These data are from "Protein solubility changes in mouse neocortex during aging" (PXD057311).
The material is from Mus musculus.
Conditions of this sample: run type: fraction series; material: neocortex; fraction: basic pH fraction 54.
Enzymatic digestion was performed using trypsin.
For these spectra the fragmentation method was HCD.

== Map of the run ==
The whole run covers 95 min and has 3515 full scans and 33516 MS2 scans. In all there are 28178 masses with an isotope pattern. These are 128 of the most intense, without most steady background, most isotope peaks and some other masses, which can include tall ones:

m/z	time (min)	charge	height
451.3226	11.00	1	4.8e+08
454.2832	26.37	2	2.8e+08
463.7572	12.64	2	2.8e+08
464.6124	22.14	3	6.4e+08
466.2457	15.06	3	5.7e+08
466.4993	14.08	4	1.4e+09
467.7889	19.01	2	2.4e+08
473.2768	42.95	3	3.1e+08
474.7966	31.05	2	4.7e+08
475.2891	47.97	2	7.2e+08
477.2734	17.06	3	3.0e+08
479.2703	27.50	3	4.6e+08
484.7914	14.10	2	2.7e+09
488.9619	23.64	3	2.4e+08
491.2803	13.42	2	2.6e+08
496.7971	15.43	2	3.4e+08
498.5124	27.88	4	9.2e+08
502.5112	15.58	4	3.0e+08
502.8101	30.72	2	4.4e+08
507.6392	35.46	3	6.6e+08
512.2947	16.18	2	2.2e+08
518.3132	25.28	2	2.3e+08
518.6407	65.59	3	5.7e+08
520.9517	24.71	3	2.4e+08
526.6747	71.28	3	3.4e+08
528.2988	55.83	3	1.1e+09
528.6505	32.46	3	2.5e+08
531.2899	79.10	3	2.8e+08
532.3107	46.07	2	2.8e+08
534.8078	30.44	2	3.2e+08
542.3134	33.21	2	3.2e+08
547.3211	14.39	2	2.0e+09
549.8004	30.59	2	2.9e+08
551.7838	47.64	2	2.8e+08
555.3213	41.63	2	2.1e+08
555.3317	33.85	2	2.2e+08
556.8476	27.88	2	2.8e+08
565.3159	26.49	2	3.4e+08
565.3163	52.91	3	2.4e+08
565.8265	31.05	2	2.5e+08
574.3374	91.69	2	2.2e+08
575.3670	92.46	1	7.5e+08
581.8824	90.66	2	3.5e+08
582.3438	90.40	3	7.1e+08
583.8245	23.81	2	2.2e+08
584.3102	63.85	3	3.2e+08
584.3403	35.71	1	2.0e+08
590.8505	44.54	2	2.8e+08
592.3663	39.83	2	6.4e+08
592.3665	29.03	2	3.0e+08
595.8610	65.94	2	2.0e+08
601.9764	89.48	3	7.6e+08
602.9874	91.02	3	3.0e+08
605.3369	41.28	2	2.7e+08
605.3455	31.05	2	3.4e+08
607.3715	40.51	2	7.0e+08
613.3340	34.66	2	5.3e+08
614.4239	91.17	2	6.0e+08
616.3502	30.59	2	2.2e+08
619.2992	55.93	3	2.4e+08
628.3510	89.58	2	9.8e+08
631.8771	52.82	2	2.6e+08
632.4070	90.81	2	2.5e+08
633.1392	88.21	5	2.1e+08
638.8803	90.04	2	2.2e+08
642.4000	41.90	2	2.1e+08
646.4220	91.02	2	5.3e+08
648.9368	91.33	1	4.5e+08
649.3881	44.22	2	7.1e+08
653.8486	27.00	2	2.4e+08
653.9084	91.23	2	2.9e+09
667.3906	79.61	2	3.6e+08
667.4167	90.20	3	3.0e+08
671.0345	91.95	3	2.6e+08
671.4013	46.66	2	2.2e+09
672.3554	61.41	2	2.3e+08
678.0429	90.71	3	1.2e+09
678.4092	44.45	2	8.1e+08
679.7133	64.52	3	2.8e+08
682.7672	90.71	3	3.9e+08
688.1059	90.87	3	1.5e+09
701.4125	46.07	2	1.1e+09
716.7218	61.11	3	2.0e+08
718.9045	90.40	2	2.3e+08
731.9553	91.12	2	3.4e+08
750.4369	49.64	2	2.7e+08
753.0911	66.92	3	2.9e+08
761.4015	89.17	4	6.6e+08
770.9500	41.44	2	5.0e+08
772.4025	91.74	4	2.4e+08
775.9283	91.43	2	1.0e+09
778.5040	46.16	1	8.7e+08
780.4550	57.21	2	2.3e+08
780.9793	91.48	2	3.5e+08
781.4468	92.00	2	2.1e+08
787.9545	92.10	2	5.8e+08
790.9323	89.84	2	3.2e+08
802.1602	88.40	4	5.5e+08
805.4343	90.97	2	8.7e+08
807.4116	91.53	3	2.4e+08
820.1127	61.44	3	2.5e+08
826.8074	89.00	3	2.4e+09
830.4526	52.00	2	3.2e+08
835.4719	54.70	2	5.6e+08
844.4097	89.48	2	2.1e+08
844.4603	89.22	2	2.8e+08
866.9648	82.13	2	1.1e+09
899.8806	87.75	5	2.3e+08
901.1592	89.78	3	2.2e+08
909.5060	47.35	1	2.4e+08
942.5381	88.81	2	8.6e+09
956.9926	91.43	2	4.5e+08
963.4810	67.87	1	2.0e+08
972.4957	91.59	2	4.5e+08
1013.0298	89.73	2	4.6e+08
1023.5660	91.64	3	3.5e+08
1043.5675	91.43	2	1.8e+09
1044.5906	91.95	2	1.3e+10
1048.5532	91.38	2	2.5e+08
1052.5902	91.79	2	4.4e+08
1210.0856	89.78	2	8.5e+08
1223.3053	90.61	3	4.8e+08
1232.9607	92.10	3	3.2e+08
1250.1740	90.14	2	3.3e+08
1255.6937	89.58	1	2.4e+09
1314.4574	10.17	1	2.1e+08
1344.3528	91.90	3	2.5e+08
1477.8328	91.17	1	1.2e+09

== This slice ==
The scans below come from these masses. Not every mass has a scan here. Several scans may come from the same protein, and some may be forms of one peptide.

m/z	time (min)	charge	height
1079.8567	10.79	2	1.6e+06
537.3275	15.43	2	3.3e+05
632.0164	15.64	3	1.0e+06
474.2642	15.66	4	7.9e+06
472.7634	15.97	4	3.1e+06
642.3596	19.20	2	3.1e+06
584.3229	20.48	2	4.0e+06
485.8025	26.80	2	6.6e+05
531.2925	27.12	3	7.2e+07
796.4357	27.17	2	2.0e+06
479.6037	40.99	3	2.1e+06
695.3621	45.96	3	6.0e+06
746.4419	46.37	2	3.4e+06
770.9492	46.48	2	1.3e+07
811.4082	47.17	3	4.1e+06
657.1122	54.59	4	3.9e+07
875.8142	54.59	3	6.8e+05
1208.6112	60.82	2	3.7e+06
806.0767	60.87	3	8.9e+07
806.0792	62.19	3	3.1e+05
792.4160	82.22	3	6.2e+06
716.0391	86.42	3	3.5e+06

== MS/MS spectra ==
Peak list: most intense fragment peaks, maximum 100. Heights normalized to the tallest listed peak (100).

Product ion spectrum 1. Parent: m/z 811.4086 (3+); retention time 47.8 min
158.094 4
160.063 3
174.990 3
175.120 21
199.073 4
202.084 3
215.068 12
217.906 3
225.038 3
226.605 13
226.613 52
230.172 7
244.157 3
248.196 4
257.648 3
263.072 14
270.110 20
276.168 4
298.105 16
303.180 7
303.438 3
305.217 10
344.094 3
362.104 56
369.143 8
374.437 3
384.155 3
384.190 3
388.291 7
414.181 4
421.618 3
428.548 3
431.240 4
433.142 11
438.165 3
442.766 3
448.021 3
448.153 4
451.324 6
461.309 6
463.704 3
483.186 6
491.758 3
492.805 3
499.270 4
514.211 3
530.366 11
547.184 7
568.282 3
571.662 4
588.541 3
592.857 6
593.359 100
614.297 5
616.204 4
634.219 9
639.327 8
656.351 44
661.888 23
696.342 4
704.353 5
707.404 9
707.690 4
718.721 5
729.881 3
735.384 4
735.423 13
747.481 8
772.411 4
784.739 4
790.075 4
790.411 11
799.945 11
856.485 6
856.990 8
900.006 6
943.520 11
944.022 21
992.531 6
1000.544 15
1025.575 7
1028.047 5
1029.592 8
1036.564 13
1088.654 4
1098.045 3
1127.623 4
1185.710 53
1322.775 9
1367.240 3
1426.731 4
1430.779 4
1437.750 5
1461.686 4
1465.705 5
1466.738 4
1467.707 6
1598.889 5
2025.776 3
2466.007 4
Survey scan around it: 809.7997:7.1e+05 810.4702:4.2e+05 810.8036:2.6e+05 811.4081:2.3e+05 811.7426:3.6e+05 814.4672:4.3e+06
Best match: [Acetyl]-GDM[Oxidation]ANSSIEFHPK[TMTpro]PQQQR [secure, 99%]
Source protein: Calcium-transporting ATPase (Atp2b3, Q0VF55)
Peak annotations:
158.094 y1-NH3
175.120 y1
202.084 int(NS)
215.068 b2
263.072 int(DM[Oxidation])
298.105 b3-CH4SO
303.180 y2
305.217 tag ion
344.094 b3-H2O
362.104 b3
369.143 b4-CH4SO
414.181 int(EFH)
431.240 y3
433.142 b4
448.153 int(DM[Oxidation]AN)
483.186 b5-CH4SO
530.366 int(PK[TMTpro])
547.184 b5
593.359 y7(2+)
616.204 b6-H2O
634.219 b6
639.327 y5-NH3
656.351 y5
661.888 y8(2+)
735.423 y9(2+)
790.075 p-CH4SO(3+)
790.411 p-CH4SO(3+) isotope
799.945 y10(2+)
856.485 y11(2+)
856.990 y11(2+) isotope
900.006 y12(2+)
943.520 y13(2+)
944.022 y13(2+) isotope
1000.544 y14(2+)
1088.654 y6
1185.710 y7
1322.775 y8
1598.889 y10

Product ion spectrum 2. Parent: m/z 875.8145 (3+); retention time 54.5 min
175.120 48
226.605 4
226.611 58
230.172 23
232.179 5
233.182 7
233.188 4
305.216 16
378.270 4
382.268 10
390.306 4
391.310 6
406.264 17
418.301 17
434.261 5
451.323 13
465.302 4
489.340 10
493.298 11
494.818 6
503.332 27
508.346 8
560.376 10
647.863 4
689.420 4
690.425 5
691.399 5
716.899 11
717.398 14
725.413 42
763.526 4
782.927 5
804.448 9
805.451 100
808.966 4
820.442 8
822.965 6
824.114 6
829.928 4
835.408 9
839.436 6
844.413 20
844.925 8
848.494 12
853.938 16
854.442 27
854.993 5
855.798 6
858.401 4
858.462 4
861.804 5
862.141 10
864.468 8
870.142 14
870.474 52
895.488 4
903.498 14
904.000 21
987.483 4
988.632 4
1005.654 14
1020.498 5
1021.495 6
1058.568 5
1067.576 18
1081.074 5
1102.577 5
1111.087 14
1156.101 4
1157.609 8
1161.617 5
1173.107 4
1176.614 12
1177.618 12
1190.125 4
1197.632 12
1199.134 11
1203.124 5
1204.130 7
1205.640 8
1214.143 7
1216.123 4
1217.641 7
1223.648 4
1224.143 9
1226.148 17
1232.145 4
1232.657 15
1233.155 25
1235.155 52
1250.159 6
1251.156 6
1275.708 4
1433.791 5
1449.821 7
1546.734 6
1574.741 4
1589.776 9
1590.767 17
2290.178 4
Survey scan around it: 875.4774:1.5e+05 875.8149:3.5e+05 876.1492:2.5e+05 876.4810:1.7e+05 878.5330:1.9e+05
Best match: [TMTpro]-TSPTEGLADNTNDLEK[TMTpro]RR [secure, 99%]
Source protein: Calcium-transporting ATPase (Atp2b3, Q0VF55)
Peak annotations:
175.120 y1
305.216 tag ion
378.270 a1
382.268 y3(2+)
406.264 b1
465.302 a2
493.298 b2
494.818 y5-NH3(2+)
503.332 y5(2+)
691.399 b4
716.899 y9-NH3(2+)
717.398 y9-NH3(2+) isotope
725.413 y9(2+)
763.526 y3
782.927 y10(2+)
820.442 b5
870.142 p-NH3(3+)
903.498 y13(2+)
904.000 y13(2+) isotope
988.632 y5-NH3
1005.654 y5
1176.614 b9
1177.618 b9 isotope
1217.641 b17-NH3(2+)
1449.821 y9

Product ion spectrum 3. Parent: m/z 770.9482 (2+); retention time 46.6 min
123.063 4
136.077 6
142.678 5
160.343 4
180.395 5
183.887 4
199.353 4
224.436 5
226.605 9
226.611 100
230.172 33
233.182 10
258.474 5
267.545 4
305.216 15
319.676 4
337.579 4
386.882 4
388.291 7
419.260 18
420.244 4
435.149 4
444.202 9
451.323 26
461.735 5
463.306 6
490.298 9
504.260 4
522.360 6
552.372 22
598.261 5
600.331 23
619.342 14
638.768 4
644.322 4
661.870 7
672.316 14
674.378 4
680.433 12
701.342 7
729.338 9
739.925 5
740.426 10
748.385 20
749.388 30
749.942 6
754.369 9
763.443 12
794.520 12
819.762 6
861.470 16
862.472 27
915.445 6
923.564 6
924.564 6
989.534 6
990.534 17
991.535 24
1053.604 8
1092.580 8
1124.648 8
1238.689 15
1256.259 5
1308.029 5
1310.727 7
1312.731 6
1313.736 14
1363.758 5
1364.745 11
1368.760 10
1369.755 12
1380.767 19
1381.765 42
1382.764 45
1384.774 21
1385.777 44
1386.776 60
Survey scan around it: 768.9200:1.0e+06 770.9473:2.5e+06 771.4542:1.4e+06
Best match: [TMTpro]-NAEELQTK[TMTpro] [probable, 90%]
Source protein: Apolipoprotein A-IV (Apoa4, P06728)
Peak annotations:
305.216 tag ion
419.260 b1
451.323 y1
490.298 b2
552.372 y2
619.342 b3
680.433 y3
748.385 b4
861.470 b5
989.534 b6

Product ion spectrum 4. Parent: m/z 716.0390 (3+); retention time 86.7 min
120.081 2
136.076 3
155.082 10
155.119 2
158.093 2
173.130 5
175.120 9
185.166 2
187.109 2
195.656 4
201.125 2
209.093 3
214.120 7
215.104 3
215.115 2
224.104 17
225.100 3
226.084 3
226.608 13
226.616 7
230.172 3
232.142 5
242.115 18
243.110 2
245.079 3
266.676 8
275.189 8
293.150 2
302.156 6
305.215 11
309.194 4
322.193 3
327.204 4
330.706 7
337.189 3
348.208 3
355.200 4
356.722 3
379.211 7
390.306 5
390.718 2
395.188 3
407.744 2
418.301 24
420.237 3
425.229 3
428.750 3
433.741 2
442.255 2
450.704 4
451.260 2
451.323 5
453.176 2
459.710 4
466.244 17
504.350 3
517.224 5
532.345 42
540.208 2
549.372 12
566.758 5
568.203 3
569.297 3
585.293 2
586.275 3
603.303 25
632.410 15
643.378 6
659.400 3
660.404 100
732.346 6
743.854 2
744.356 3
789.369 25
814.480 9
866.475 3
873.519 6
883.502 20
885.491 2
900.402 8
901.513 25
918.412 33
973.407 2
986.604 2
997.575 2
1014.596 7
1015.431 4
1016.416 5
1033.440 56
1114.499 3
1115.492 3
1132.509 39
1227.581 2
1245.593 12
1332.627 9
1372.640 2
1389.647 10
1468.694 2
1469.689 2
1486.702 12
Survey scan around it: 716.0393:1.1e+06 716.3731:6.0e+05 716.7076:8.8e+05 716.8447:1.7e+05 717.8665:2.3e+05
Best match: [TMTpro]-LNQPGSIVDEGEHSFGR [secure, 99%]
Source protein: Rab11 family-interacting protein 2 (Rab11fip2, G3XA57)
Peak annotations:
120.081 imm F
155.082 int(PG)
158.093 y1-NH3
173.130 int(SI-CO)
175.120 y1
187.109 int(VD-CO)
201.125 int(SI)
215.104 int(VD)
215.115 y2-NH3
224.104 int(PGS-H2O)
225.100 int(HS)
232.142 y2
242.115 int(PGS)
243.110 int(NQ)
245.079 int(DE)
293.150 y5-H2O(2+)
302.156 y5(2+)
305.215 tag ion
355.200 int(PGSI)
379.211 y3
390.306 a1
395.188 y7(2+)
418.301 b1
450.704 y8-H2O(2+)
453.176 int(EGEH)
459.710 y8(2+)
466.244 y4
504.350 a2
517.224 y9(2+)
532.345 b2
566.758 y10(2+)
569.297 int(PGSIVD)
585.293 y5-H2O
586.275 y5-NH3
603.303 y5
632.410 a3
643.378 b3-NH3
660.404 b3
732.346 y6
743.854 y14(2+)
744.356 y14(2+) isotope
789.369 y7
814.480 b5
873.519 a6
883.502 b6-H2O
900.402 y8-H2O
901.513 b6
918.412 y8
986.604 a7
997.575 b7-NH3
1014.596 b7
1015.431 y9-H2O
1016.416 y9-NH3
1033.440 y9
1114.499 y10-H2O
1115.492 y10-NH3
1132.509 y10
1227.581 y11-H2O
1245.593 y11
1332.627 y12
1389.647 y13
1468.694 y14-H2O
1469.689 y14-H2O isotope
1486.702 y14

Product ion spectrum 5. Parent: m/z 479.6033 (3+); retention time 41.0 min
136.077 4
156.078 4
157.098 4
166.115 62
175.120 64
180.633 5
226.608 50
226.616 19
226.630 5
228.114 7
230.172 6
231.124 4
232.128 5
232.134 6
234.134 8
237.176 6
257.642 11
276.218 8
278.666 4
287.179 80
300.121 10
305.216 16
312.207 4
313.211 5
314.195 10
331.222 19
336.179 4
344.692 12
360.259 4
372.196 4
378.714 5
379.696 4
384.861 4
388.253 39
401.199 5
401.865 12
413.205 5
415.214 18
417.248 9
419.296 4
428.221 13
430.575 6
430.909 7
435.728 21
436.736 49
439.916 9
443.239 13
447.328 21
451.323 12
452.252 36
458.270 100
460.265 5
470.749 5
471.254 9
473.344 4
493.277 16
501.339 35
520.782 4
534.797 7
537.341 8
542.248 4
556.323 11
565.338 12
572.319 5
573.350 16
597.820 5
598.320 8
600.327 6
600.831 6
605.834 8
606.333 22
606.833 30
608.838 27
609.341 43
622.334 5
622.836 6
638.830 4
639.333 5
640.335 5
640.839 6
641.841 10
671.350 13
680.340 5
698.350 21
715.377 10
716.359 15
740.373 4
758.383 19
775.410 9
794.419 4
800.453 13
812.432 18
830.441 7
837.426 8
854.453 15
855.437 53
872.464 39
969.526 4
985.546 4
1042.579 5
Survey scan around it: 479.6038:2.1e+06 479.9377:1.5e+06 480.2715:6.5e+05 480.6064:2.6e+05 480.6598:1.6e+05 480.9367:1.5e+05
Best match: [TMTpro]-M[Oxidation]IPSDLERR [secure, 99%]
Source protein: Glutamate decarboxylase 2 (Gad2, P48320)
Peak annotations:
166.115 y2(2+)
175.120 y1
278.666 y4-NH3(2+)
287.179 y4(2+)
300.121 int(PSD)
305.216 tag ion
313.211 y2-H2O
314.195 y2-NH3
331.222 y2
336.179 y5-NH3(2+)
344.692 y5(2+)
379.696 y6-NH3(2+)
413.205 int(IPSD)
428.221 y7-NH3(2+)
436.736 y7(2+)
443.239 y3-NH3
452.252 b1
458.270 p-CH4SO(3+)
460.265 y3
493.277 y8(2+)
501.339 b2-CH4SO
537.341 a2
542.248 int(PSDLE)
556.323 y4-NH3
565.338 b2
573.350 y4
622.836 b8-H2O(2+)
671.350 y5-NH3
698.350 int(PSDLER)
758.383 y6-NH3
775.410 y6
800.453 b5-CH4SO
854.453 y7-H2O
855.437 y7-NH3
872.464 y7
985.546 y8
1042.579 b7-CH4SO

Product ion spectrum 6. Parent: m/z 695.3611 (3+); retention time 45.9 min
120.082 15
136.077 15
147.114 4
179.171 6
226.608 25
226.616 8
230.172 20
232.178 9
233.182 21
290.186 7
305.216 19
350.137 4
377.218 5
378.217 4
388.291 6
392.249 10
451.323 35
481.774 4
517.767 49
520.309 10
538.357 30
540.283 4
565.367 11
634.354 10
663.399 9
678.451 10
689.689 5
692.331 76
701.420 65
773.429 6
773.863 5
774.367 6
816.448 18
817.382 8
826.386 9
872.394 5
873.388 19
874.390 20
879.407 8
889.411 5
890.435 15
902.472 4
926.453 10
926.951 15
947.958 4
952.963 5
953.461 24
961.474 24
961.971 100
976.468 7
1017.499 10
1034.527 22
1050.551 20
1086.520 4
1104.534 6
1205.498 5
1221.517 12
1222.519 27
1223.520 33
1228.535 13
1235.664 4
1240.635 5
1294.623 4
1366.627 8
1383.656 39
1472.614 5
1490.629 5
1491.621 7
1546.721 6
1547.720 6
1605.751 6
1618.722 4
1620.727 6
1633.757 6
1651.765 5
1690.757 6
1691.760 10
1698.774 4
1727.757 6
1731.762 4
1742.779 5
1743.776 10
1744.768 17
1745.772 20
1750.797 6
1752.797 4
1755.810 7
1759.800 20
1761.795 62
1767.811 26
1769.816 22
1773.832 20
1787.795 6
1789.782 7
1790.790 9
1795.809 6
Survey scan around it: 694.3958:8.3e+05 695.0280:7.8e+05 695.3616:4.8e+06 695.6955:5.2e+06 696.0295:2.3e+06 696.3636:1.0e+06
Best match: [TMTpro]-SQNREDSFDYSK[TMTpro] [secure, 99%]
Source protein: Tight junction protein 2 (Tjp2, Q9Z0U1)
Peak annotations:
120.082 imm F
136.077 imm Y
305.216 tag ion
350.137 int(DSF)
392.249 b1
451.323 y1
517.767 b6(2+)
520.309 b2
538.357 y2
634.354 b3
689.689 p-NH3(3+)
692.331 b9(2+)
701.420 y3
773.429 b4-NH3
773.863 b10(2+)
774.367 y10-NH3(2+)
816.448 y4
817.382 b11(2+)
902.472 b5-NH3
1017.499 b6-NH3
1034.527 b6
1050.551 y6
1104.534 b7-NH3
1294.623 y8
1366.627 b9-NH3
1383.656 b9
1546.721 b10
1547.720 b10 isotope
1605.751 a11
1633.757 b11

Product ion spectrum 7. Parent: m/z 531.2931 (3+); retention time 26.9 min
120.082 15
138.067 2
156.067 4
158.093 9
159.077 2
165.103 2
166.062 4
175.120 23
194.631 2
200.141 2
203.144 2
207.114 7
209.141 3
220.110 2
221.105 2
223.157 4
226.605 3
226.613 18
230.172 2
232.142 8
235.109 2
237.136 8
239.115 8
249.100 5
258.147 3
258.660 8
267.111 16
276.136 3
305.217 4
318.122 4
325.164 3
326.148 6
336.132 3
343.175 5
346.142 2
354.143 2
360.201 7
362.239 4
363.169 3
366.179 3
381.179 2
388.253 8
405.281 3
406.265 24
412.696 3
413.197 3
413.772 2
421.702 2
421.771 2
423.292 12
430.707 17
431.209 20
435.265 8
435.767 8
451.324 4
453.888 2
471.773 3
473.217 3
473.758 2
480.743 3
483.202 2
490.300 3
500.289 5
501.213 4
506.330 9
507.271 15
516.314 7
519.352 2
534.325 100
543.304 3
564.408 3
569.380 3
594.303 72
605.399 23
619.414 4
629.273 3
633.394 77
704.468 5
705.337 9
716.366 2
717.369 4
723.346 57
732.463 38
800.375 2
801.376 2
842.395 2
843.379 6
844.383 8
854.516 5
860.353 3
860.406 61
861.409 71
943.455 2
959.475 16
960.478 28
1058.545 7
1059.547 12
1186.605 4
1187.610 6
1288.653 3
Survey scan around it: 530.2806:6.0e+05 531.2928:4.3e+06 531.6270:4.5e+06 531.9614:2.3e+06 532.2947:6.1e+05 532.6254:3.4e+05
Best match: [TMTpro]-TQVVHESFQGR [secure, 99%]
Source protein: Myelin-associated glycoprotein (Mag, P20917)
Peak annotations:
120.082 imm F
158.093 y1-NH3
175.120 y1
207.114 int(SF-CO)
209.141 int(VH-CO)
232.142 y2
235.109 int(SF)
237.136 int(VH)
239.115 int(HE-CO)
249.100 int(HE-H2O)
267.111 int(HE)
276.136 int(FQ)
305.217 tag ion
336.132 int(HES-H2O)
343.175 y3-NH3
354.143 int(HES)
360.201 y3
363.169 int(SFQ)
366.179 int(VHE)
406.265 b1
421.702 y7-H2O(2+)
430.707 y7(2+)
435.265 b5(2+)
435.767 b5(2+) isotope
501.213 int(HESF)
506.330 a2
507.271 y4
516.314 b2-H2O
534.325 b2
543.304 b7(2+)
594.303 y5
605.399 a3
633.394 b3
704.468 a4
705.337 y6-H2O
723.346 y6
732.463 b4
842.395 y7-H2O
843.379 y7-NH3
860.406 y7
959.475 y8
1058.545 y9
1186.605 y10
1187.610 y10 isotope

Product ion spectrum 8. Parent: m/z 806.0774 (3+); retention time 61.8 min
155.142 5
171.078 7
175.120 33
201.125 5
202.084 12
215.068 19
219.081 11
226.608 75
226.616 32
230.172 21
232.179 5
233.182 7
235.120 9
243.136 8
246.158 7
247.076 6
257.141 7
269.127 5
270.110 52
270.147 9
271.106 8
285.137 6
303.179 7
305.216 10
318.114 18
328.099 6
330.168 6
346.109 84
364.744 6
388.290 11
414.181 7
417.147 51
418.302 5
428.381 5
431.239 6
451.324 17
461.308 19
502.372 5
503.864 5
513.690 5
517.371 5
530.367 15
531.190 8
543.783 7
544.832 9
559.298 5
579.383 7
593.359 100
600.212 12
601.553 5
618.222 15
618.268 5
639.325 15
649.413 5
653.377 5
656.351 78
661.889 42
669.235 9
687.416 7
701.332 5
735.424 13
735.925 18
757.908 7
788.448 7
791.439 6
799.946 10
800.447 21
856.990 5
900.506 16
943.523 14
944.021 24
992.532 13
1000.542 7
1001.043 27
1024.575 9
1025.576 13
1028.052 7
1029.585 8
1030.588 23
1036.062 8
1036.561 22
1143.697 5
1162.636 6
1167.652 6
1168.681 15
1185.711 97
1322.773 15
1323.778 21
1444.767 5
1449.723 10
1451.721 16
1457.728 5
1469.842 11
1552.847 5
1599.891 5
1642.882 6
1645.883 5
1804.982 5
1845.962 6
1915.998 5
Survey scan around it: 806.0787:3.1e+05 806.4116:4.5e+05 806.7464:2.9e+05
Relative to scan 1, the neutral mass is about 15.99 Da lighter. The peaks in common include that scan's y7, y7(2+), y8, y8(2+), y9(2+), y10(2+), y13(2+) and y14(2+). Moved by the same mass: scan 1's b3 to 346.109, b4 to 417.147, b5 to 531.190, b6 to 618.222.
Best match: [Acetyl]-GDMANSSIEFHPK[TMTpro]PQQQR [secure, 99%]
Source protein: Calcium-transporting ATPase (Atp2b3, Q0VF55)
Peak annotations:
175.120 y1
201.125 int(SI)
202.084 int(NS)
215.068 b2
219.081 int(DM-CO)
235.120 int(HP)
243.136 int(IE)
247.076 int(DM)
257.141 int(FH-CO)
285.137 int(FH)
303.179 y2
305.216 tag ion
318.114 a3
328.099 b3-H2O
330.168 int(SIE)
346.109 b3
414.181 int(EFH)
417.147 b4
431.239 y3
502.372 int(PK[TMTpro]-CO)
530.367 int(PK[TMTpro])
531.190 b5
544.832 y6(2+)
559.298 y4
593.359 y7(2+)
600.212 b6-H2O
618.222 b6
639.325 y5-NH3
653.377 y8-NH3(2+)
656.351 y5
661.889 y8(2+)
735.424 y9(2+)
735.925 y9(2+) isotope
791.439 y10-NH3(2+)
799.946 y10(2+)
943.523 y13(2+)
944.021 y13(2+) isotope
1000.542 y14(2+)
1036.062 y15(2+)
1168.681 y7-NH3
1185.711 y7
1322.773 y8
1323.778 y8 isotope
1469.842 y9

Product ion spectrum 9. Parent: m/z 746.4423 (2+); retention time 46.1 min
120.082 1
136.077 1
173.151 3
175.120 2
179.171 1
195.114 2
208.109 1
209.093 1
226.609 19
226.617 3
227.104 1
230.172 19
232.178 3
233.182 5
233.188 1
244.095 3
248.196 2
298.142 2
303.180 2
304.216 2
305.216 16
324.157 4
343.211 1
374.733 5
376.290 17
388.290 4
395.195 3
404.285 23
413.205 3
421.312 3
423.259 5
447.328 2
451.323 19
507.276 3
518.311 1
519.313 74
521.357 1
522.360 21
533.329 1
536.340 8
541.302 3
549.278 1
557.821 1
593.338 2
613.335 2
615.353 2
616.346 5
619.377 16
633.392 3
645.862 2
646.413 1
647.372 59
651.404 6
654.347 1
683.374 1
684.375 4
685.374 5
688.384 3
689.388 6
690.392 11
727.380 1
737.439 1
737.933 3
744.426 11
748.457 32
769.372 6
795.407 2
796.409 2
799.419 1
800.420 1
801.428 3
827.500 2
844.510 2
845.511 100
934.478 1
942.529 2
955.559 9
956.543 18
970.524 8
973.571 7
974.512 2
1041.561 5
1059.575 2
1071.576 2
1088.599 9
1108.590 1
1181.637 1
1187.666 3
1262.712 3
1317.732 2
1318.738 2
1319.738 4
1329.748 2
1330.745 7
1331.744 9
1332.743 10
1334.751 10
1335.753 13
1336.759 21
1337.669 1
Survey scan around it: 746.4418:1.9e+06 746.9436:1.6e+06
Best match: [TMTpro]-VDQPPEAK[TMTpro] [secure, 99%]
Source protein: Heat shock protein 105 kDa (Hsph1, Q61699)
Peak annotations:
195.114 int(PP)
209.093 int(PE-H2O)
227.104 int(PE)
244.095 int(DQ)
298.142 int(PEA)
305.216 tag ion
324.157 int(PPE)
374.733 y4(2+)
376.290 a1
395.195 int(PPEA)
404.285 b1
423.259 y5(2+)
451.323 y1
519.313 b2
522.360 y2
619.377 a3
633.392 y3-H2O
647.372 b3
651.404 y3
737.439 p-H2O(2+)
737.933 p-NH3(2+)
744.426 b4
748.457 y4
827.500 y5-H2O
845.511 y5
942.529 a6
955.559 y6-H2O
956.543 y6-NH3
970.524 b6
973.571 y6
1041.561 b7
1071.576 y7-NH3
1088.599 y7

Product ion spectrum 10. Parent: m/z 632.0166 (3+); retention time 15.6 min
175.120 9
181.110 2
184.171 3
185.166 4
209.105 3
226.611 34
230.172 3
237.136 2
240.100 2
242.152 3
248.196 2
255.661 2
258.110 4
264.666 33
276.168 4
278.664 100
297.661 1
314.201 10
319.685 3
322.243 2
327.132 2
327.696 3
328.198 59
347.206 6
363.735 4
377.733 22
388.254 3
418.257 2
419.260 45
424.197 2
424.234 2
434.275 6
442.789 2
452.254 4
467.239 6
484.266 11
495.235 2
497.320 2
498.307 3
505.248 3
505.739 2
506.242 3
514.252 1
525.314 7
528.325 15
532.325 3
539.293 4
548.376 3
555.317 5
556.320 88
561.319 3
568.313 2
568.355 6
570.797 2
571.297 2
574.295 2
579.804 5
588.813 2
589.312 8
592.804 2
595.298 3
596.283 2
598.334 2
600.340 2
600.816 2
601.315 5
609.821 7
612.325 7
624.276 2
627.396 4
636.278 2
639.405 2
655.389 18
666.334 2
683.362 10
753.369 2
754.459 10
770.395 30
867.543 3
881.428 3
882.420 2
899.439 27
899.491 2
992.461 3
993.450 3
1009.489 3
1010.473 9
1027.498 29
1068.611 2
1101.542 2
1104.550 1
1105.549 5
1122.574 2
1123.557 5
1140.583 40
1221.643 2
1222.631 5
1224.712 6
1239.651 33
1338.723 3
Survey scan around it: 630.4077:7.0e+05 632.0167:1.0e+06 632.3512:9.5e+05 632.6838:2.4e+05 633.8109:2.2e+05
Best match: [TMTpro]-NHVVLQESAQHATR [secure, 99%]
Source protein: CWF19-like protein 1 (Cwf19l1, Q8CI33)
Peak annotations:
175.120 y1
181.110 int(HA-CO)
209.105 int(HA)
237.136 int(HV)
240.100 int(QE-H2O)
242.152 int(LQ)
258.110 int(QE)
276.168 y2
278.664 b2(2+)
297.661 y5-H2O(2+)
319.685 b3-NH3(2+)
328.198 b3(2+)
347.206 y3
377.733 b4(2+)
419.260 b1
424.197 int(SAQH)
434.275 b5(2+)
467.239 y4-NH3
484.266 y4
498.307 b6(2+)
505.248 y9-H2O(2+)
505.739 y9-NH3(2+)
506.242 y9-NH3(2+) isotope
514.252 y9(2+)
528.325 a2
539.293 b2-NH3
556.320 b2
570.797 y10(2+)
571.297 y10(2+) isotope
595.298 y5-NH3
612.325 y5
627.396 a3
655.389 b3
666.334 y6-NH3
683.362 y6
753.369 y7-NH3
754.459 b4
770.395 y7
867.543 b5
881.428 y8-H2O
882.420 y8-NH3
899.439 y8
1009.489 y9-H2O
1010.473 y9-NH3
1027.498 y9
1122.574 y10-H2O
1123.557 y10-NH3
1140.583 y10
1221.643 y11-H2O
1222.631 y11-NH3
1239.651 y11
1338.723 y12

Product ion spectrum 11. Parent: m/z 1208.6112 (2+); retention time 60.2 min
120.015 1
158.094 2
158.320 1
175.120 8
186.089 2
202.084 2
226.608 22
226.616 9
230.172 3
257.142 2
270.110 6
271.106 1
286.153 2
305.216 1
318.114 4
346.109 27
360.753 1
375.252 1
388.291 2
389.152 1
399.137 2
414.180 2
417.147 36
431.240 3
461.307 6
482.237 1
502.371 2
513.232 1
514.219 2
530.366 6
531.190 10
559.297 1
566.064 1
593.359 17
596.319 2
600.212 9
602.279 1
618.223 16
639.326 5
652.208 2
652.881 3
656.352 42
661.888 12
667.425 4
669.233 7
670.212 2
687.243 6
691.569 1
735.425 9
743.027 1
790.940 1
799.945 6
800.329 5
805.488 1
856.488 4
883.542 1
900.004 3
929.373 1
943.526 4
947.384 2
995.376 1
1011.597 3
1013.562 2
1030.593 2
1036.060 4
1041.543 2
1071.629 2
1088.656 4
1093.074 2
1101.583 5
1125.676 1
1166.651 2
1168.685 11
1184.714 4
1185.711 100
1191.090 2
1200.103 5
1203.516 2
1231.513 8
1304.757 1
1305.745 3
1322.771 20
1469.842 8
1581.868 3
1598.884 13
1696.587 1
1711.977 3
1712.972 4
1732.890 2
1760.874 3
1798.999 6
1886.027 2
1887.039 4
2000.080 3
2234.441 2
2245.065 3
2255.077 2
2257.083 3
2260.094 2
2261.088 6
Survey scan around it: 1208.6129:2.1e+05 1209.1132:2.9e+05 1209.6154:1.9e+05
The same neutral mass as scan 8, at another charge, but 2 min earlier. Shared peaks include that scan's y5, y7, y8, y9, y9(2+), y10(2+), y13(2+) and y15(2+).
Best match: [Acetyl]-GDMANSSIEFHPK[TMTpro]PQQQR [secure, 99%]
Source protein: Calcium-transporting ATPase (Atp2b3, Q0VF55)
Peak annotations:
158.094 y1-NH3
175.120 y1
186.089 int(AN)
202.084 int(NS)
286.153 y2-NH3
305.216 tag ion
318.114 a3
346.109 b3
389.152 a4
399.137 b4-H2O
414.180 int(EFH)
417.147 b4
431.240 y3
482.237 int(PQQQ)
502.371 int(PK[TMTpro]-CO)
530.366 int(PK[TMTpro])
531.190 b5
559.297 y4
600.212 b6-H2O
618.223 b6
639.326 y5-NH3
656.352 y5
667.425 int(HPK[TMTpro])
687.243 b7-H2O
735.425 y9(2+)
790.940 y10-H2O(2+)
799.945 y10(2+)
800.329 b8-H2O
856.488 y11(2+)
883.542 int(PK[TMTpro]PQQ)
900.004 y12(2+)
929.373 b9-H2O
943.526 y13(2+)
947.384 b9
1011.597 int(PK[TMTpro]PQQQ)
1036.060 y15(2+)
1071.629 y6-NH3
1088.656 y6
1093.074 y16-NH3(2+)
1101.583 y16(2+)
1168.685 y7-NH3
1185.711 y7
1200.103 p-NH3(2+)
1203.516 a11
1231.513 b11
1305.745 y8-NH3
1322.771 y8
1469.842 y9
1581.868 y10-NH3
1598.884 y10
1711.977 y11
1712.972 y11 isotope
1760.874 b13
1798.999 y12
1886.027 y13
1887.039 y13 isotope
2000.080 y14

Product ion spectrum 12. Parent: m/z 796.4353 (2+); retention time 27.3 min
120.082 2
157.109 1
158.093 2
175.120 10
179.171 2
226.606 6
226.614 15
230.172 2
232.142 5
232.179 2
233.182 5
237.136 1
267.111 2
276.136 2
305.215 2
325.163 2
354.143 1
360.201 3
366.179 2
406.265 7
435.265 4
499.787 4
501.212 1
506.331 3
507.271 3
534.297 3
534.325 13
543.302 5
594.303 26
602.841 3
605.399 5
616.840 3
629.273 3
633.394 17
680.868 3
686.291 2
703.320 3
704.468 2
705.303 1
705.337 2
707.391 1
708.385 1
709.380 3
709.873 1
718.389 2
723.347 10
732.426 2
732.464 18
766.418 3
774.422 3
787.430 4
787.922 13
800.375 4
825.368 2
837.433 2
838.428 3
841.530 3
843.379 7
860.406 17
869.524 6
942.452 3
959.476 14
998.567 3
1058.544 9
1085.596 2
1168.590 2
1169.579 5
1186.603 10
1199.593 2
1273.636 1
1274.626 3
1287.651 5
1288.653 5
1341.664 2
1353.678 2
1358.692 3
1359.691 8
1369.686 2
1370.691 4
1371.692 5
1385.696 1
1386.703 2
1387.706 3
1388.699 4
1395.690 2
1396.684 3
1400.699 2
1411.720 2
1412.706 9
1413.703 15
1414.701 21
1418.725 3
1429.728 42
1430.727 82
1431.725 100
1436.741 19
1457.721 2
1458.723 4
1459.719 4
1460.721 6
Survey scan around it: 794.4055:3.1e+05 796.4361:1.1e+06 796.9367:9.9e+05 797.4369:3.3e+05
Same neutral mass as scan 7, in a different charge state and at about the same time. Recurring here: that scan's y3, y4, y5, y6, y7, y8, y9 and y10.
Best match: [TMTpro]-TQVVHESFQGR [secure, 99%]
Source protein: Myelin-associated glycoprotein (Mag, P20917)
Peak annotations:
120.082 imm F
157.109 y1-H2O
158.093 y1-NH3
175.120 y1
232.142 y2
305.215 tag ion
354.143 int(HES)
360.201 y3
366.179 int(VHE)
406.265 b1
435.265 b5(2+)
499.787 b6(2+)
501.212 int(HESF)
506.331 a2
507.271 y4
534.297 b7-H2O(2+)
534.325 b2
543.302 b7(2+)
594.303 y5
605.399 a3
616.840 b8(2+)
633.394 b3
680.868 b9(2+)
704.468 a4
705.337 y6-H2O
709.380 b10(2+)
723.347 y6
732.464 b4
787.430 p-H2O(2+)
787.922 p-NH3(2+)
841.530 a5
843.379 y7-NH3
860.406 y7
869.524 b5
942.452 y8-NH3
959.476 y8
998.567 b6
1058.544 y9
1085.596 b7
1168.590 y10-H2O
1169.579 y10-NH3
1186.603 y10

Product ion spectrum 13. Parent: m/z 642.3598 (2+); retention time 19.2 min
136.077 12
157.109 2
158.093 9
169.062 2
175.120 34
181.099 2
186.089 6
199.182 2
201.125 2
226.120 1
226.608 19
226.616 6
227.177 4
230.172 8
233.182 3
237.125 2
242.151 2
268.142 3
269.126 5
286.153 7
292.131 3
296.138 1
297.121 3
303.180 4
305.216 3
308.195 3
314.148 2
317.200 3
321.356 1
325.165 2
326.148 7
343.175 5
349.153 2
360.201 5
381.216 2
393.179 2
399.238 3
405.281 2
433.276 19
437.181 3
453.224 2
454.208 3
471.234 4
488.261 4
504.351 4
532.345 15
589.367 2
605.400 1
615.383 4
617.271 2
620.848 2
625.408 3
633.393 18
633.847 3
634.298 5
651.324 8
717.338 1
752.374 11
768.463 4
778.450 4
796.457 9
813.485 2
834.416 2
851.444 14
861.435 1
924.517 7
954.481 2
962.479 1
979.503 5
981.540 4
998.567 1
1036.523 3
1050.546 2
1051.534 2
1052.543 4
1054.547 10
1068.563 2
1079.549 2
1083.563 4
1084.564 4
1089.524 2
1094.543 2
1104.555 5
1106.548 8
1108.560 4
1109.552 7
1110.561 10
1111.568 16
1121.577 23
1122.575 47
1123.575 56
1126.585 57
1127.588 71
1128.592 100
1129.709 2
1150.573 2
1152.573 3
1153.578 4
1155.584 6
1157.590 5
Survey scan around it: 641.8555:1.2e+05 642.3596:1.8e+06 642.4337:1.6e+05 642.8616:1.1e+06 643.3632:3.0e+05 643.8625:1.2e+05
Best match: [TMTpro]-QVTYQGQR [secure, 99%]
Source protein: Calpain-1 catalytic subunit (Capn1, O35350)
Peak annotations:
136.077 imm Y
157.109 y1-H2O
158.093 y1-NH3
175.120 y1
286.153 y2-NH3
303.180 y2
305.216 tag ion
314.148 int(QGQ)
343.175 y3-NH3
349.153 int(YQG)
360.201 y3
393.179 int(TYQ)
405.281 a1
433.276 b1
471.234 y4-NH3
488.261 y4
504.351 a2
532.345 b2
605.400 a3
615.383 b3-H2O
633.393 b3
633.847 p-NH3(2+)
634.298 y5-NH3
651.324 y5
752.374 y6
768.463 a4
778.450 b4-H2O
796.457 b4
834.416 y7-NH3
851.444 y7
924.517 b5
981.540 b6

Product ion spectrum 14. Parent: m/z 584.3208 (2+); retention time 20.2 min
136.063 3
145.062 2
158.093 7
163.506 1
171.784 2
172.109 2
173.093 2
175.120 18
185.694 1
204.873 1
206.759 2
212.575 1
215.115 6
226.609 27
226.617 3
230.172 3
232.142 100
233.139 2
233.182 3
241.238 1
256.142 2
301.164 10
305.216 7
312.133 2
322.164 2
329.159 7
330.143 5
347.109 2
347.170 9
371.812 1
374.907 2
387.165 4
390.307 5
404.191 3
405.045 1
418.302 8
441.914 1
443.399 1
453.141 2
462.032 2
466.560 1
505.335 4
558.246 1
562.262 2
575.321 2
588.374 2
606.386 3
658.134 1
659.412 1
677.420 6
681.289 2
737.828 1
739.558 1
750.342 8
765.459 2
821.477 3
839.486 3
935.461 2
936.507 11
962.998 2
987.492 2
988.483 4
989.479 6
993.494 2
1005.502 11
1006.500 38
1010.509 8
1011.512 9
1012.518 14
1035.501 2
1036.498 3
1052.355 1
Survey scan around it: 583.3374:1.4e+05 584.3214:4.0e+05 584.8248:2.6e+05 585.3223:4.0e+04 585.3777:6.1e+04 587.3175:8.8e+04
Best match: [TMTpro]-ISTASGDGR [secure, 99%]
Source protein: Guanine nucleotide-binding protein G(s) subunit alpha isoforms XLas (Gnas, Q6R0H7)
Peak annotations:
145.062 int(SG)
158.093 y1-NH3
173.093 int(TA)
175.120 y1
215.115 y2-NH3
232.142 y2
305.216 tag ion
329.159 y3-H2O
330.143 y3-NH3
347.170 y3
387.165 y4-NH3
390.307 a1
404.191 y4
418.302 b1
505.335 b2
562.262 y6
575.321 p-H2O(2+)
588.374 b3-H2O
606.386 b3
659.412 b4-H2O
677.420 b4
750.342 y8
821.477 b6
936.507 b7

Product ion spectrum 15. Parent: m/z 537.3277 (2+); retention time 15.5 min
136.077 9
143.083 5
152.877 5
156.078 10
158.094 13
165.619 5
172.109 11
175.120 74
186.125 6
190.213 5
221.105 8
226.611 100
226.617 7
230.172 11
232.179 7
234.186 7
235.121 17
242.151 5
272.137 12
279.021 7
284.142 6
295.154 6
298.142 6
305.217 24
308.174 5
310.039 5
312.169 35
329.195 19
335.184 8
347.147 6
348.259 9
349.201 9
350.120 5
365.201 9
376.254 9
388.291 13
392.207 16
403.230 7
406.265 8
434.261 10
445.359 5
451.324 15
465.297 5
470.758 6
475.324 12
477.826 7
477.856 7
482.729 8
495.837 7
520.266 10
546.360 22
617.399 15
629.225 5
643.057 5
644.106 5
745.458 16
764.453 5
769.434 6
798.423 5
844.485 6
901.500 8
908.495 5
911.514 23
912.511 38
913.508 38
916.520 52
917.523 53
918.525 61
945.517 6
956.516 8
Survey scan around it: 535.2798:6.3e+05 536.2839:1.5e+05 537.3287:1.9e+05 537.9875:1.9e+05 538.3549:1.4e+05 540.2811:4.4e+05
Best match: [TMTpro]-AVAAQPGR [secure, 98%]
Source protein: Histone acetyltransferase KAT5 (Kat5, Q8CHK4)
Peak annotations:
158.094 y1-NH3
175.120 y1
242.151 int(VAA)
305.217 tag ion
312.169 y3-NH3
329.195 y3
348.259 a1
376.254 b1
475.324 b2
546.360 b3
617.399 b4
745.458 b5

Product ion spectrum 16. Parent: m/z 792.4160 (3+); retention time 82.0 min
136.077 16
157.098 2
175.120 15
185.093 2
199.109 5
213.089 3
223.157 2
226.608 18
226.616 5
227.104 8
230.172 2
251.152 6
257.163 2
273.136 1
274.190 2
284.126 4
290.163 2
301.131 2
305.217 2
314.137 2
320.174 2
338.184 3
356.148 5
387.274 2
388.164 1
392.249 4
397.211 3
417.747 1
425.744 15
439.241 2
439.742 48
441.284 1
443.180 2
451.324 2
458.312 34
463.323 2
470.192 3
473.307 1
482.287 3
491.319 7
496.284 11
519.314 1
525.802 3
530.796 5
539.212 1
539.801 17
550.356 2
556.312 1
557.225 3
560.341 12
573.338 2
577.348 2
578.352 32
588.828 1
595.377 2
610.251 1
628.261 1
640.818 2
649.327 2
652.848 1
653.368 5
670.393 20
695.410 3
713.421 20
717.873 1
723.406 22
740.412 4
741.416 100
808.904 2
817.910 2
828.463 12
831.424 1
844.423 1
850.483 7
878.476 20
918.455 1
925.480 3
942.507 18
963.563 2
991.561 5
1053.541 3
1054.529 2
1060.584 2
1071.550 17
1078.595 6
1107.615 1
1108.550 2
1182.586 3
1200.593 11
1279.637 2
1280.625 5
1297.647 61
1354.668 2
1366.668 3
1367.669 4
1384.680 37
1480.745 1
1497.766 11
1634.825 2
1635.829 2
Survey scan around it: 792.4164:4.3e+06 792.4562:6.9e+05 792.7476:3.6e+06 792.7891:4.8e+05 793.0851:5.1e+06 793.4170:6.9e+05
Best match: [TMTpro]-SVSYHLSPEENSAPDALVR [secure, 99%]
Source protein: Protein phosphatase 1 regulatory subunit 16A (Ppp1r16a, Q923M0)
Peak annotations:
136.077 imm Y
157.098 int(SP-CO)
175.120 y1
185.093 int(SP)
199.109 int(PE-CO)
213.089 int(PD)
223.157 int(HL-CO)
227.104 int(PE)
251.152 int(HL)
257.163 y2-NH3
273.136 int(YH-CO)
274.190 y2
284.126 int(APD)
301.131 int(YH)
305.217 tag ion
314.137 int(SPE)
320.174 int(HLS-H2O)
338.184 int(HLS)
356.148 int(PEE)
387.274 y3
388.164 int(SYH)
392.249 b1
397.211 int(PDAL)
439.742 b5(2+)
441.284 y4-NH3
443.180 int(SPEE)
458.312 y4
463.323 a2
470.192 int(PEEN)
473.307 b2-H2O
491.319 b2
496.284 b6(2+)
530.796 b7-H2O(2+)
539.801 b7(2+)
550.356 a3
556.312 y5-NH3
557.225 int(PEENS)
560.341 b3-H2O
573.338 y5
578.352 b3
628.261 int(PEENSA)
640.818 y12-NH3(2+)
649.327 y12(2+)
652.848 b9(2+)
653.368 y6-NH3
670.393 y6
713.421 a4
723.406 b4-H2O
741.416 b4
808.904 b12-H2O(2+)
817.910 b12(2+)
828.463 y8
844.423 b13-H2O(2+)
850.483 a5
878.476 b5
925.480 y9-NH3
942.507 y9
963.563 a6
991.561 b6
1053.541 y10-H2O
1054.529 y10-NH3
1060.584 b7-H2O
1071.550 y10
1078.595 b7
1182.586 y11-H2O
1200.593 y11
1279.637 y12-H2O
1280.625 y12-NH3
1297.647 y12
1366.668 y13-H2O
1367.669 y13-H2O isotope
1384.680 y13
1480.745 y14-NH3
1497.766 y14

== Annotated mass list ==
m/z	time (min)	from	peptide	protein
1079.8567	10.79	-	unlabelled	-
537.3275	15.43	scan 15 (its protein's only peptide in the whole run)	[TMTpro]-AVAAQPGR	Kat5 (rests on one peptide)
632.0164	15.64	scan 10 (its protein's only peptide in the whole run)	[TMTpro]-NHVVLQESAQHATR	Cwf19l1 (rests on one peptide)
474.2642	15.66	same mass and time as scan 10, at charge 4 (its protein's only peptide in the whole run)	[TMTpro]-NHVVLQESAQHATR	Cwf19l1 (rests on one peptide)
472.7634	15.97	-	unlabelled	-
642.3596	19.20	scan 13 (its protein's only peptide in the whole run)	[TMTpro]-QVTYQGQR	Capn1 (rests on one peptide)
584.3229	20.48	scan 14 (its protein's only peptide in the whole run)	[TMTpro]-ISTASGDGR	Gnas (rests on one peptide)
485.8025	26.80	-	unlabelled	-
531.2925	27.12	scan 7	[TMTpro]-TQVVHESFQGR	Mag
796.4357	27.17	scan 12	[TMTpro]-TQVVHESFQGR	Mag
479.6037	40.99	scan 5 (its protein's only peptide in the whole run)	[TMTpro]-M[Oxidation]IPSDLERR	Gad2 (rests on one peptide)
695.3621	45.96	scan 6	[TMTpro]-SQNREDSFDYSK[TMTpro]	Tjp2
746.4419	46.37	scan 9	[TMTpro]-VDQPPEAK[TMTpro]	Hsph1
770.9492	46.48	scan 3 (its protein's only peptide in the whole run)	[TMTpro]-NAEELQTK[TMTpro]	Apoa4 (rests on one peptide)
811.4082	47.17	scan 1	[Acetyl]-GDM[Oxidation]ANSSIEFHPK[TMTpro]PQQQR	Atp2b3
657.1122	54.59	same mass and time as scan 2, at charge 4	[TMTpro]-TSPTEGLADNTNDLEK[TMTpro]RR	Atp2b3
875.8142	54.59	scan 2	[TMTpro]-TSPTEGLADNTNDLEK[TMTpro]RR	Atp2b3
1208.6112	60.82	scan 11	[Acetyl]-GDMANSSIEFHPK[TMTpro]PQQQR	Atp2b3
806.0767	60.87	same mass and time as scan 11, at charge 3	[Acetyl]-GDMANSSIEFHPK[TMTpro]PQQQR	Atp2b3
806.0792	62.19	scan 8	[Acetyl]-GDMANSSIEFHPK[TMTpro]PQQQR	Atp2b3
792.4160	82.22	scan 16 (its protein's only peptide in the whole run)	[TMTpro]-SVSYHLSPEENSAPDALVR	Ppp1r16a (rests on one peptide)
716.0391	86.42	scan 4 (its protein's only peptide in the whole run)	[TMTpro]-LNQPGSIVDEGEHSFGR	Rab11fip2 (rests on one peptide)

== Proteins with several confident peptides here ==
- Scans 1, 2, 8 and 11: 2 peptides of Calcium-transporting ATPase (Atp2b3, Q0VF55). These scans cover residues 2-19 and 65-82 of its 1220 residues.